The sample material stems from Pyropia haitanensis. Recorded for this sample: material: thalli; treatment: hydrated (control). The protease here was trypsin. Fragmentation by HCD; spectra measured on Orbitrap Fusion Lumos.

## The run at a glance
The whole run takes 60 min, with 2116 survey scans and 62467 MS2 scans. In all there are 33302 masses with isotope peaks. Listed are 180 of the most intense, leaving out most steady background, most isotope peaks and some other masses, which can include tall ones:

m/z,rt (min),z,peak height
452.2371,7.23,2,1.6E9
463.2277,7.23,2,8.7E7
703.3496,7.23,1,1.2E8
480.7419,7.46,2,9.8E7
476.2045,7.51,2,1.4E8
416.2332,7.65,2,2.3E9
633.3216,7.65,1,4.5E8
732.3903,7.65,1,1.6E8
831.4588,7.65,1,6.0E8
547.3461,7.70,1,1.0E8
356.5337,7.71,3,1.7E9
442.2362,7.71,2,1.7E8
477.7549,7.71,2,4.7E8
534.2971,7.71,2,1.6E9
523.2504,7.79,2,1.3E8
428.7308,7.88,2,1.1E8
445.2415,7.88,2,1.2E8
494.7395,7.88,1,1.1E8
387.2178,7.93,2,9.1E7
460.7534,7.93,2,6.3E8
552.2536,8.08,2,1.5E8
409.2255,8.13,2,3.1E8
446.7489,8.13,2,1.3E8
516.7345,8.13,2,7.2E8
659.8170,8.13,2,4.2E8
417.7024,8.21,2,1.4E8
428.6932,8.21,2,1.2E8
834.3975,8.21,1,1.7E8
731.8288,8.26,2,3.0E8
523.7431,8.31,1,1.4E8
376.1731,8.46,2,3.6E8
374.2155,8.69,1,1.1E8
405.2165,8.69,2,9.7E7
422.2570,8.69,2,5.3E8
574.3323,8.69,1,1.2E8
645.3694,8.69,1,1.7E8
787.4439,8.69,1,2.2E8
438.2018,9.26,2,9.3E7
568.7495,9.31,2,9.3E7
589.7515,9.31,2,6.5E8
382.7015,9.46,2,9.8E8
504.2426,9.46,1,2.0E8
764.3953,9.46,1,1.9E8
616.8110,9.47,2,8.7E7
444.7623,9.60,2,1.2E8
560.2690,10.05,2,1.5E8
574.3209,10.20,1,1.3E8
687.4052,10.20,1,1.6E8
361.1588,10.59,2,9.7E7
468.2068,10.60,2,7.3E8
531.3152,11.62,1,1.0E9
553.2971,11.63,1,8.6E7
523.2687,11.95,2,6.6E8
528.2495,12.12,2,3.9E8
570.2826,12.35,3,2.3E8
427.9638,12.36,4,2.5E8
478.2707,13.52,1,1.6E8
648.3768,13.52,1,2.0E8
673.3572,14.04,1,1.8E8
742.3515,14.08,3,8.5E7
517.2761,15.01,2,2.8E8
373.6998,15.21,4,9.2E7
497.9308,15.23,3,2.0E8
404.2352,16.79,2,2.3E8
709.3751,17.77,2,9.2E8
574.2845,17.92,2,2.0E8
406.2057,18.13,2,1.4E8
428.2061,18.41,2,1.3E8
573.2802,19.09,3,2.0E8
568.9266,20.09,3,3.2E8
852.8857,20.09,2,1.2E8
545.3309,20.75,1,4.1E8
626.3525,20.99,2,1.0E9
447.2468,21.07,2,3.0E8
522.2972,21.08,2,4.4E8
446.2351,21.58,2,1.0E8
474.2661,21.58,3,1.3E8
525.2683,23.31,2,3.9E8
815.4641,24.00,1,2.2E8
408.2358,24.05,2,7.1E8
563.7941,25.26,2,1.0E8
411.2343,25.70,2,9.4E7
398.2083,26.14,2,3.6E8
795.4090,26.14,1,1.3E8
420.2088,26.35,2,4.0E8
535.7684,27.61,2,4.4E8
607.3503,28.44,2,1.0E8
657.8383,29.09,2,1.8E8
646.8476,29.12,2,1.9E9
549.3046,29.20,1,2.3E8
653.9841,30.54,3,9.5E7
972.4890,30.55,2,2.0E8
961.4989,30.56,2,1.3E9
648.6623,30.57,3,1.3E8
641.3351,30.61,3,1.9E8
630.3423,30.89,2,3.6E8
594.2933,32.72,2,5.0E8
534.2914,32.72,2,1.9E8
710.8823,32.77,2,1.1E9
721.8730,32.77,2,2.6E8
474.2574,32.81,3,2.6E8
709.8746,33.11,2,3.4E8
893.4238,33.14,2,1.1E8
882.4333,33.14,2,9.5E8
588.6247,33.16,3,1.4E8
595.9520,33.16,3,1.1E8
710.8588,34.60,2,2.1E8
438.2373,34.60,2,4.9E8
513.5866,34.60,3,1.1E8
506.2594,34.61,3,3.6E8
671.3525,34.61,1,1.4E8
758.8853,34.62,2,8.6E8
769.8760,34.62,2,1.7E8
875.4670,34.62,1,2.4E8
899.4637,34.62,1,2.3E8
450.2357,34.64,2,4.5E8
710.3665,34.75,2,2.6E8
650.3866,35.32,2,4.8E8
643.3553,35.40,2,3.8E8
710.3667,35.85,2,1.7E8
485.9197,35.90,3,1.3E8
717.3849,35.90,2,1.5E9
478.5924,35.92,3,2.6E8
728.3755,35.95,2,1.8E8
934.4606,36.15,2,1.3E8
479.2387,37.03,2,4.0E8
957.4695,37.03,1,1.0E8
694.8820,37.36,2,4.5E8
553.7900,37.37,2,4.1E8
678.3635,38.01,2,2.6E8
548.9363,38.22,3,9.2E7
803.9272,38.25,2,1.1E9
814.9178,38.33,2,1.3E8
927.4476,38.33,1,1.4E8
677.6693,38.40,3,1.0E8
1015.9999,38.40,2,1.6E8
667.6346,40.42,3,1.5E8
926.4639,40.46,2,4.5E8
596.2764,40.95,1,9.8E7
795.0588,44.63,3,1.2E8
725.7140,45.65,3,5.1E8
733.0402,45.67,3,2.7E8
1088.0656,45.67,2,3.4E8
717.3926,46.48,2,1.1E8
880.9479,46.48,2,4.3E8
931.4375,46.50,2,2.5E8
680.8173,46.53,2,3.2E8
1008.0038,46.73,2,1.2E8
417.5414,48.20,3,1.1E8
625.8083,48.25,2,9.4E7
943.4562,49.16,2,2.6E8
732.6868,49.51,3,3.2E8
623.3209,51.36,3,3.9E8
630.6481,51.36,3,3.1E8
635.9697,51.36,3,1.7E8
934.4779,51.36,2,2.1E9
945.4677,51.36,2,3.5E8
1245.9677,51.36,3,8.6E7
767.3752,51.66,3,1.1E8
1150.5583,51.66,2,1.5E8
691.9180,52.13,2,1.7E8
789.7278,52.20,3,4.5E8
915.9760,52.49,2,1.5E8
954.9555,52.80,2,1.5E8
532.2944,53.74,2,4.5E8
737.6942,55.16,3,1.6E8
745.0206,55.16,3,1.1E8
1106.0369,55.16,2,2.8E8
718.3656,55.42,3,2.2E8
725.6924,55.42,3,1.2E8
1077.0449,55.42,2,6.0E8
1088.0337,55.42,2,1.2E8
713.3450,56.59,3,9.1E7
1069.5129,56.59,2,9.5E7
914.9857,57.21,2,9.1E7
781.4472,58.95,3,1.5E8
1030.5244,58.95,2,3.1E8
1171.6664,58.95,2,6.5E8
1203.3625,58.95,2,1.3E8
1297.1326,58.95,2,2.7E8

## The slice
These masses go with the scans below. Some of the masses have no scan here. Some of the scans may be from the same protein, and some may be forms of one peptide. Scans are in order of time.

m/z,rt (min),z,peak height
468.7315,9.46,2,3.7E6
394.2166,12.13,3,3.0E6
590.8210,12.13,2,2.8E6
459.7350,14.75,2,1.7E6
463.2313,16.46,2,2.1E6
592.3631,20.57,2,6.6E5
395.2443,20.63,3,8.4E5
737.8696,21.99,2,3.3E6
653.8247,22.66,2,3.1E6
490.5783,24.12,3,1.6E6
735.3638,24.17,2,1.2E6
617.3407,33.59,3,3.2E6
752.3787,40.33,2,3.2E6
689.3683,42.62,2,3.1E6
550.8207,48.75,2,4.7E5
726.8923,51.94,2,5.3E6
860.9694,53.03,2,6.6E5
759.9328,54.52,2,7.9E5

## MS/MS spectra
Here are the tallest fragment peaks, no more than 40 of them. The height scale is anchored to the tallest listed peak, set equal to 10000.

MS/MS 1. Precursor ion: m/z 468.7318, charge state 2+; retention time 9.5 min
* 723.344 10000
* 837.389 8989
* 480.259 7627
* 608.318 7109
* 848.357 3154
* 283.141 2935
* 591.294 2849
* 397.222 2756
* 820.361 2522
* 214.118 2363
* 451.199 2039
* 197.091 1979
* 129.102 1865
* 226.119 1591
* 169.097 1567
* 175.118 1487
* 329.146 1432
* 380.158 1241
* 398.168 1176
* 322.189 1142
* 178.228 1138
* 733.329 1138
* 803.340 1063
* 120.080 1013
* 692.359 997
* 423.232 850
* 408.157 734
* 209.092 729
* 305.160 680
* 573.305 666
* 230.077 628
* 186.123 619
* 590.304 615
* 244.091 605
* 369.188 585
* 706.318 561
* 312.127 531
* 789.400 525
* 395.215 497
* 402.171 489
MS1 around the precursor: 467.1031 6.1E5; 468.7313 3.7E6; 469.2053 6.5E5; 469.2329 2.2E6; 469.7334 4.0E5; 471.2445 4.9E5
Best candidate: VNDQGTFR
Match probability: 0.99
Source protein: Uncharacterized protein (I4F81_011248, A0ACC3CF90, Pyropia yezoensis)
Fragment assignments:
175.118  y1
322.189  y2
423.232  y3
480.259  y4
608.318  y5
723.344  y6
837.389  y7
214.118  b2
329.146  b3
305.160  y2-17
590.304  y5-18
591.294  y5-17
706.318  y6-17
820.361  y7-17
197.091  b2-17
186.123  a2
230.077  internal ND
120.080  Imm-F

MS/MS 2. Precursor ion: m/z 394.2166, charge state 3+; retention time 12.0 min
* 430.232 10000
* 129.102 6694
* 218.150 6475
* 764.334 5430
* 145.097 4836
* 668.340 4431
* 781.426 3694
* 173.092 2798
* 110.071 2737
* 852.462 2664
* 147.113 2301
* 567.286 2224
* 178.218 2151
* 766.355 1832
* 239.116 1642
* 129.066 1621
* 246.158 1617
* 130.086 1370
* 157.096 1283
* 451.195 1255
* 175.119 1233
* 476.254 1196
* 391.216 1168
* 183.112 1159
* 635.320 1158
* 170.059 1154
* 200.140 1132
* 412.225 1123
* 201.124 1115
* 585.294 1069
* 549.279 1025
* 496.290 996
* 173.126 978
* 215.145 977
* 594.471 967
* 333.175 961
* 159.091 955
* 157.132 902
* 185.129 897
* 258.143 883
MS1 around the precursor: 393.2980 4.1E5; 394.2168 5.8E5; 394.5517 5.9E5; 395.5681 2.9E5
Best candidate: AGVTALTHPDAK
Match probability: 0.99
Source protein: Uncharacterized protein (I4F81_008494, A0ACC3C7D0, Pyropia yezoensis)
Fragment assignments:
147.113  y1
218.150  y2
333.175  y3
430.232  y4
567.286  y5
668.340  y6
781.426  y7
391.216  y7^2
852.462  y8
129.066  b2
129.102  y1-18
130.086  y1-17
201.124  y2-17
412.225  y4-18
549.279  y5-18
200.140  a3
145.097  internal TA-28
157.096  internal GV
157.132  internal AL-28
173.092  internal TA
185.129  internal AL
239.116  internal TH
258.143  internal GVT
451.195  internal THPD
110.071  Imm-H

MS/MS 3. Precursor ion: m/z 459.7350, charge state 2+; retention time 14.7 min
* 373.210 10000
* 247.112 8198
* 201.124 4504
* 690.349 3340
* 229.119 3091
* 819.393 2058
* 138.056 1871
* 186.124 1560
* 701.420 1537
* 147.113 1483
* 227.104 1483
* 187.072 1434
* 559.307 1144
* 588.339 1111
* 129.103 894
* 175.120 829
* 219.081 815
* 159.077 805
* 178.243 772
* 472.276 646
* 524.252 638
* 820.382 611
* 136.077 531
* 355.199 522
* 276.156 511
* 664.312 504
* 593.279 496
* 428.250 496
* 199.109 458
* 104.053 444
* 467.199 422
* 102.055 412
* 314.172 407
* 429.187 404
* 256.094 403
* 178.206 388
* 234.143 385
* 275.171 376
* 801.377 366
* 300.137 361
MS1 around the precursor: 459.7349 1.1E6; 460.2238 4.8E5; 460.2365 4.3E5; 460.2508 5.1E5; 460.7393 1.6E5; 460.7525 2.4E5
Best candidate: VEMSVPEK
Match probability: 0.99
Source protein: Uncharacterized protein (I4F81_002980, A0ACC3BSI7, Pyropia yezoensis)
Fragment assignments:
147.113  y1
276.156  y2
373.210  y3
472.276  y4
559.307  y5
690.349  y6
819.393  y7
229.119  b2
129.103  y1-18
355.199  y3-18
801.377  y7-18
429.187  b4-18
201.124  a2
199.109  internal PE-28
219.081  internal MS
227.104  internal PE
102.055  Imm-E
104.053  Imm-M

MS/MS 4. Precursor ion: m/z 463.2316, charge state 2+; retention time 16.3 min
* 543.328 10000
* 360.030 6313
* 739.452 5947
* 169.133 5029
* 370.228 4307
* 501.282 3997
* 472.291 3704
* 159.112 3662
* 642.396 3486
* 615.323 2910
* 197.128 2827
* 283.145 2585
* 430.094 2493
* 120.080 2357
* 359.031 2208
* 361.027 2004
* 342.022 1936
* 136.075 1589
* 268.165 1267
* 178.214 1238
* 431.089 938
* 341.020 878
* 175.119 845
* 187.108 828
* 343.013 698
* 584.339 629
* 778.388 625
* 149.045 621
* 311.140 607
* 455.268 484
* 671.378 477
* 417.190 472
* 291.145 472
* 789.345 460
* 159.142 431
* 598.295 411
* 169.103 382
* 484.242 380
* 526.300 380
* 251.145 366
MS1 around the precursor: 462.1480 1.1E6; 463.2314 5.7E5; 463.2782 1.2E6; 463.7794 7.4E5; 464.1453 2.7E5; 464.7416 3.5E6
Best candidate: FYNPASAR
Match probability: 0.80
Source protein: Uncharacterized protein (I4F81_011248, A0ACC3CF90, Pyropia yezoensis), if the peptide is right
Fragment assignments:
175.119  y1
501.282  y5
251.145  y5^2
615.323  y6
778.388  y7
311.140  b2
598.295  y6-17
283.145  a2
120.080  Imm-F
136.075  Imm-Y

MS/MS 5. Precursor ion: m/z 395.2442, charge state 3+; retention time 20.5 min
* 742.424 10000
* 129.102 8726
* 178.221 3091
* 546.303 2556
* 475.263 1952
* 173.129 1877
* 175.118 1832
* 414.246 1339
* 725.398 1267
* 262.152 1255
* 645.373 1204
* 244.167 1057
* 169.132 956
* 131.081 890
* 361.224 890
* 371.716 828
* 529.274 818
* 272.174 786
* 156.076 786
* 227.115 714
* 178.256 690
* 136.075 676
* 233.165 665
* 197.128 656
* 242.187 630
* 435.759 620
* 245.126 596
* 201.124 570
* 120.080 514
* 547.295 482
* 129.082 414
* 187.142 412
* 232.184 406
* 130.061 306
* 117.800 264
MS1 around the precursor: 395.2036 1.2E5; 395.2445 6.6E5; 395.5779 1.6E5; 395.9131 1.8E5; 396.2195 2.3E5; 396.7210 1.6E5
Best candidate: LSLKPVANVSR
Match probability: 0.99
Source protein: Uncharacterized protein (I4F81_002425, A0ACC3BPC8, Pyropia yezoensis)
Fragment assignments:
175.118  y1
262.152  y2
361.224  y3
475.263  y4
546.303  y5
645.373  y6
742.424  y7
371.716  y7^2
435.759  y8^2
201.124  b2
245.126  y2-17
529.274  y5-17
725.398  y7-17
173.129  a2
197.128  internal PV
242.187  internal LK

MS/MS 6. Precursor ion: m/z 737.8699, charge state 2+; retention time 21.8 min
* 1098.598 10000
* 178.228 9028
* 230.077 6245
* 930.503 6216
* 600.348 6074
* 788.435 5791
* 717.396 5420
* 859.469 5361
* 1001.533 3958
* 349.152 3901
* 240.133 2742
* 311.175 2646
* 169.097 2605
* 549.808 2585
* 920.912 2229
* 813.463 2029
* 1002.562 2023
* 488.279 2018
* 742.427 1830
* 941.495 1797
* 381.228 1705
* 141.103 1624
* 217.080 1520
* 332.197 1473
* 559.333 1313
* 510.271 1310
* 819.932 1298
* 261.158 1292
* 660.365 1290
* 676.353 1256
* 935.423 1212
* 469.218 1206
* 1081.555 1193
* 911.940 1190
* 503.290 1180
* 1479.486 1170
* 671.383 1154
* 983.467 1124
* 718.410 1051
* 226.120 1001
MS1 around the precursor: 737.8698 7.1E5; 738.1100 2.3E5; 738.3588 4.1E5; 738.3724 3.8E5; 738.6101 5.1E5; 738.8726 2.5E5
Best candidate: GGDFPAAAAGTAGVANK
Match probability: 0.99
Source protein: Uncharacterized protein (I4F81_002425, A0ACC3BPC8, Pyropia yezoensis)
Fragment assignments:
261.158  y2
332.197  y3
488.279  y5
559.333  y6
660.365  y7
717.396  y8
788.435  y9
859.469  y10
930.503  y11
1001.533  y12
1098.598  y13
549.808  y13^2
230.077  b3
1081.555  y13-17
141.103  internal PA-28
169.097  internal PA
311.175  internal PAAA

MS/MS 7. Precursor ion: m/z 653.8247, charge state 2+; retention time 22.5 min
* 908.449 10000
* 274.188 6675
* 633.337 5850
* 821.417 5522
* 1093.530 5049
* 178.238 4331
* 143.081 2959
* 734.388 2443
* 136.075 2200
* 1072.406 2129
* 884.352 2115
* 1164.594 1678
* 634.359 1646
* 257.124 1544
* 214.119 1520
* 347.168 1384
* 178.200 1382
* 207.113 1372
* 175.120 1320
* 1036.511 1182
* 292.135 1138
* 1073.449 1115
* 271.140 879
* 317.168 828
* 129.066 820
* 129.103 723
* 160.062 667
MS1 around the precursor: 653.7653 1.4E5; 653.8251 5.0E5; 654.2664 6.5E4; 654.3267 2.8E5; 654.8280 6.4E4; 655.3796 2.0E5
Best candidate: not identified

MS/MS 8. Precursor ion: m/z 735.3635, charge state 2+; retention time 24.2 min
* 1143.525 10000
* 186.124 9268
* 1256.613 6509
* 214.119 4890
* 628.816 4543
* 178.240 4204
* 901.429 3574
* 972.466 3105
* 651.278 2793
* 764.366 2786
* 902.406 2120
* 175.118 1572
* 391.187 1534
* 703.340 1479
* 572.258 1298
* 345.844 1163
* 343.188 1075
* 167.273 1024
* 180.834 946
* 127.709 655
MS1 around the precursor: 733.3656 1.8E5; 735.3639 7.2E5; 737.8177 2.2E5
Best candidate: NVLGNAHLMESER
Match probability: 0.99
Source protein: Uncharacterized protein (I4F81_011248, A0ACC3CF90, Pyropia yezoensis)
Fragment assignments:
175.118  y1
391.187  y3
651.278  y5
764.366  y6
901.429  y7
972.466  y8
1143.525  y10
572.258  y10^2
1256.613  y11
628.816  y11^2
214.119  b2
186.124  a2

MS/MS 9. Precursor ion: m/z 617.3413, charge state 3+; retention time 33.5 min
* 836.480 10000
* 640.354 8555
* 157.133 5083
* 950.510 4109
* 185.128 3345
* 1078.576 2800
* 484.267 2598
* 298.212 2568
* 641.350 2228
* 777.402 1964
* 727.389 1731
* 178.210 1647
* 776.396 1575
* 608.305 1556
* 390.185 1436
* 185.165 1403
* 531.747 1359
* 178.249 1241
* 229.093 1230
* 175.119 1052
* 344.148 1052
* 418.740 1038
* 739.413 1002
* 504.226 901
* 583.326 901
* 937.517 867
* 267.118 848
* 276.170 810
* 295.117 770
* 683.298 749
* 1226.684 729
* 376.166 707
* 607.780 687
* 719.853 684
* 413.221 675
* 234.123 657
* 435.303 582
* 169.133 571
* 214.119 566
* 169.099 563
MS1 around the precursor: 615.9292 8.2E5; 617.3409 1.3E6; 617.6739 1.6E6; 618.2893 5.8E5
Best candidate: AIIVNNFQNPVGVAHTR
Match probability: 0.99
Source protein: Uncharacterized protein (I4F81_008494, A0ACC3C7D0, Pyropia yezoensis)
Fragment assignments:
175.119  y1
276.170  y2
413.221  y3
484.267  y4
583.326  y5
640.354  y6
739.413  y7
836.480  y8
418.740  y8^2
950.510  y9
1078.576  y10
185.128  b2
298.212  b3
234.123  y4-17^2
157.133  a2
214.119  internal VN
229.093  internal NN

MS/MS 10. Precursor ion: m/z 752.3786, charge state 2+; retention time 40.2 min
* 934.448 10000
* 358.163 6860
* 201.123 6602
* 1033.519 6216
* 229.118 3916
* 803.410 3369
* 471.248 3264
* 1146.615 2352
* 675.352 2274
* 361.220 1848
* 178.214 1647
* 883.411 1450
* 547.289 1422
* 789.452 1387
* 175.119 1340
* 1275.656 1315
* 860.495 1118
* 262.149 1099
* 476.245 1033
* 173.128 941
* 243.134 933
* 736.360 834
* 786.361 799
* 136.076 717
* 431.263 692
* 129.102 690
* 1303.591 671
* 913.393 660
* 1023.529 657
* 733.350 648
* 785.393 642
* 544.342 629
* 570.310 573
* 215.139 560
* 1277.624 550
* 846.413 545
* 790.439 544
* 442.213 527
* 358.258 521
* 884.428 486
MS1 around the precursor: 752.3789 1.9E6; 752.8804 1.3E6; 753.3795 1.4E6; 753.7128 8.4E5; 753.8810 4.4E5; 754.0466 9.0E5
Best candidate: DIELVMQQADVSR
Match probability: 0.99
Source protein: Uncharacterized protein (I4F81_002425, A0ACC3BPC8, Pyropia yezoensis)
Fragment assignments:
175.119  y1
262.149  y2
361.220  y3
476.245  y4
547.289  y5
675.352  y6
803.410  y7
934.448  y8
1033.519  y9
1146.615  y10
1275.656  y11
229.118  b2
358.163  b3
471.248  b4
570.310  b5
785.393  y7-18
786.361  y7-17
201.123  a2
215.139  internal IE-28
243.134  internal IE

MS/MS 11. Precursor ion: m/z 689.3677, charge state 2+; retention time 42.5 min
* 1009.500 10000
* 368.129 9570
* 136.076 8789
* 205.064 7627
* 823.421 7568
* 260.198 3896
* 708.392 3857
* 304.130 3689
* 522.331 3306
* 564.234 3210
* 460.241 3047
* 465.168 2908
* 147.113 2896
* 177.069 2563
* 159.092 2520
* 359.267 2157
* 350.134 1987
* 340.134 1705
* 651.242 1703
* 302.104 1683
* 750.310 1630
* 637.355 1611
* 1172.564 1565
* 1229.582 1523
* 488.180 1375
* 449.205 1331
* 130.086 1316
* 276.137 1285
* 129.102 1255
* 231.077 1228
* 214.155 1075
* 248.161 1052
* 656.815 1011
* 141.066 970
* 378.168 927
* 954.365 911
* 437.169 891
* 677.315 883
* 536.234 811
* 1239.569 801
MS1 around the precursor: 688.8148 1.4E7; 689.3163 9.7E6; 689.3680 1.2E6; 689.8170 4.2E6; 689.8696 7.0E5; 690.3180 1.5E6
Best candidate: QITFSEVIPDTK
Match probability: 0.90
Source protein: Uncharacterized protein (I4F81_002980, A0ACC3BSI7, Pyropia yezoensis)
Fragment assignments:
147.113  y1
248.161  y2
460.241  y4
129.102  y1-18
130.086  y1-17
214.155  a2
Likely also present: M(+15.99)GYWDADYVIK [z=2] - b2 205.064, y2 260.198, y3 359.267, b3 368.129, y4 522.331, y5 637.355, y6 708.392, y7 823.421, y8 1009.500, y9 1172.564, y10 1229.582

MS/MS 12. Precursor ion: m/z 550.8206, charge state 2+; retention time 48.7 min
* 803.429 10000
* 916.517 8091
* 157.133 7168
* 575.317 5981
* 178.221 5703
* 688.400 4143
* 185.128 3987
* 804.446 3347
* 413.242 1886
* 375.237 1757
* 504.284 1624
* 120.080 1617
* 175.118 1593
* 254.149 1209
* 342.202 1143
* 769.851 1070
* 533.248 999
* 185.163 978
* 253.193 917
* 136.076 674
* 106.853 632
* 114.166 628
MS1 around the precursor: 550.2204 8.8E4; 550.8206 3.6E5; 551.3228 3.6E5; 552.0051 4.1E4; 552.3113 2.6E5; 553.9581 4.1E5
Best candidate: ALLDIAELSR
Match probability: 0.99
Source protein: Uncharacterized protein (I4F81_005165, A0ACC3BXG7, Pyropia yezoensis)
Fragment assignments:
175.118  y1
375.237  y3
504.284  y4
575.317  y5
688.400  y6
803.429  y7
916.517  y8
185.128  b2
413.242  b4
157.133  a2
342.202  internal LLD

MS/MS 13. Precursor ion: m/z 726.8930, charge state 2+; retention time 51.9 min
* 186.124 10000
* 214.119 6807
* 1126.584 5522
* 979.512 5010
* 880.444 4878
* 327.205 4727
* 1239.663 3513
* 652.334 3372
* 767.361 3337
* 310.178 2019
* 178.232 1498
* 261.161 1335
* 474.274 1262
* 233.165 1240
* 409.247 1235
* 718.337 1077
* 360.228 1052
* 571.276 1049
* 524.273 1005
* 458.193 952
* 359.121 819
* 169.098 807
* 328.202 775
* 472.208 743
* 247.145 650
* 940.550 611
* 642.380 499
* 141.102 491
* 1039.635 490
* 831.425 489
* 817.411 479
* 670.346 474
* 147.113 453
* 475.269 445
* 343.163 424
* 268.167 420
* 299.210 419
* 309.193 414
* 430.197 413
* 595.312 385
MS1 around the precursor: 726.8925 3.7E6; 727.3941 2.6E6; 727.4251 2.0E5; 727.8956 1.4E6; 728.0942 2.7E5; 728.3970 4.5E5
Best candidate: NVLFVIDGADVYK
Match probability: 0.99
Source protein: Uncharacterized protein (I4F81_002425, A0ACC3BPC8, Pyropia yezoensis)
Fragment assignments:
147.113  y1
310.178  y2
409.247  y3
524.273  y4
595.312  y5
652.334  y6
767.361  y7
880.444  y8
979.512  y9
1126.584  y10
1239.663  y11
214.119  b2
327.205  b3
474.274  b4
309.193  b3-18
186.124  a2
299.210  a3
233.165  internal LF-28
247.145  internal FV
261.161  internal LF
343.163  internal GADV
359.121  internal DGAD
360.228  internal VLF

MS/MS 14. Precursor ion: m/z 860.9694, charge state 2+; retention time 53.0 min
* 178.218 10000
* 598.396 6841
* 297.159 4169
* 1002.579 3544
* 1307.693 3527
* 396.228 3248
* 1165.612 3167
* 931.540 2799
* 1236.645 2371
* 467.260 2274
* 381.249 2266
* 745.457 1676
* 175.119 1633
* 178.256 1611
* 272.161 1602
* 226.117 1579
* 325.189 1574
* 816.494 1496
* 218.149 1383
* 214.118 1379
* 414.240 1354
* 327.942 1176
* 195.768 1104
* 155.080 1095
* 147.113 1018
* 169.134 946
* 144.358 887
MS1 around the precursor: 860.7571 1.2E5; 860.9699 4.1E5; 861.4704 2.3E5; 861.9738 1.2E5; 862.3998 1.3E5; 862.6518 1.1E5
Best candidate: AAATVAAYADAFPALVAK
Match probability: 0.99
Source protein: Uncharacterized protein (I4F81_005165, A0ACC3BXG7, Pyropia yezoensis)
Fragment assignments:
147.113  y1
218.149  y2
598.396  y6
745.457  y7
816.494  y8
931.540  y9
1002.579  y10
1165.612  y11
1236.645  y12
1307.693  y13
214.118  b3
414.240  b5
297.159  b4-18
396.228  b5-18
467.260  b6-18
272.161  internal ATV
381.249  internal PALV

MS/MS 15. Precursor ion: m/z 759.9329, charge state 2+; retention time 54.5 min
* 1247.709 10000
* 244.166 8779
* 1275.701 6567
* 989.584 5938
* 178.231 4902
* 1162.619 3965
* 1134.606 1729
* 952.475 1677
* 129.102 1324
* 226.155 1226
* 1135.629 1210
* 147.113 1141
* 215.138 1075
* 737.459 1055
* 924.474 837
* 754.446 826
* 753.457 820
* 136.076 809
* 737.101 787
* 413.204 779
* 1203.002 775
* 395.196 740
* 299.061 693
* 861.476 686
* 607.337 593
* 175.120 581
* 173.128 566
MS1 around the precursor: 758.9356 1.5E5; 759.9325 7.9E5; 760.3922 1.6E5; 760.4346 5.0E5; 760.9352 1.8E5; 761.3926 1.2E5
Best candidate: ELSTVPGFVPLIPK + a sodium ion in place of a proton (+21.982 Da) (site open)
Match probability: 0.40
Source protein: Uncharacterized protein (I4F81_008494, A0ACC3C7D0, Pyropia yezoensis), if the peptide is right
Fragment assignments:
147.113  y1
244.166  y2
952.475  b9
1162.619  b11
1275.701  b12
129.102  y1-18
226.155  y2-18
1247.709  a12

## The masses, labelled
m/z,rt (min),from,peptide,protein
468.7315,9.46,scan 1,VNDQGTFR,Uncharacterized protein (A0ACC3CF90)
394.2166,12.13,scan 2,AGVTALTHPDAK,Uncharacterized protein (A0ACC3C7D0)
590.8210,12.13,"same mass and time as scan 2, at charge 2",AGVTALTHPDAK,Uncharacterized protein (A0ACC3C7D0)
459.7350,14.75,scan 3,VEMSVPEK,Uncharacterized protein (A0ACC3BSI7)
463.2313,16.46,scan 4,FYNPASAR (uncertain),"Uncharacterized protein (A0ACC3CF90), if the peptide is right"
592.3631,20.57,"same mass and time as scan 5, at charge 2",LSLKPVANVSR,Uncharacterized protein (A0ACC3BPC8)
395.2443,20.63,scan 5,LSLKPVANVSR,Uncharacterized protein (A0ACC3BPC8)
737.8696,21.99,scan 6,GGDFPAAAAGTAGVANK,Uncharacterized protein (A0ACC3BPC8)
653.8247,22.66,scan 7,unassigned,-
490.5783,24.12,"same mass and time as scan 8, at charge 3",NVLGNAHLMESER,Uncharacterized protein (A0ACC3CF90)
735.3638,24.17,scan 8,NVLGNAHLMESER,Uncharacterized protein (A0ACC3CF90)
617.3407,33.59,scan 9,AIIVNNFQNPVGVAHTR,Uncharacterized protein (A0ACC3C7D0)
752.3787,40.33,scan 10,DIELVMQQADVSR,Uncharacterized protein (A0ACC3BPC8)
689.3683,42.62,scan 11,QITFSEVIPDTK,Uncharacterized protein (A0ACC3BSI7)
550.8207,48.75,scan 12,ALLDIAELSR,Uncharacterized protein (A0ACC3BXG7)
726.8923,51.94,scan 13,NVLFVIDGADVYK,Uncharacterized protein (A0ACC3BPC8)
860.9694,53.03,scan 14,AAATVAAYADAFPALVAK,Uncharacterized protein (A0ACC3BXG7)
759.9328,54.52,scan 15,"ELSTVPGFVPLIPK and a sodium ion in place of a proton (+21.982 Da), position not fixed by the fragments (only a guess)","Uncharacterized protein (A0ACC3C7D0), if the peptide is right"

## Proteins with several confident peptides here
- Scans 1 and 8: 2 peptides of Uncharacterized protein (I4F81_011248, A0ACC3CF90, Pyropia yezoensis). These scans cover residues 157-164 and 195-207 of its 492 residues. Scan 4 may belong here too.
- Scans 2 and 9: 2 peptides of Uncharacterized protein (I4F81_008494, A0ACC3C7D0, Pyropia yezoensis). These scans cover residues 184-200 and 297-308 of its 423 residues. Scan 15 may belong here too.
- Scans 3 and 11: 2 peptides of Uncharacterized protein (I4F81_002980, A0ACC3BSI7, Pyropia yezoensis). These scans cover residues 91-98 and 192-203 of its 328 residues.
- Scans 5, 6, 10 and 13: 4 peptides of Uncharacterized protein (I4F81_002425, A0ACC3BPC8, Pyropia yezoensis). These scans cover residues 65-75, 83-95, 153-169 and 199-211 of its 234 residues.
- Scans 12 and 14: 2 peptides of Uncharacterized protein (I4F81_005165, A0ACC3BXG7, Pyropia yezoensis). These scans cover residues 265-274 and 644-661 of its 817 residues.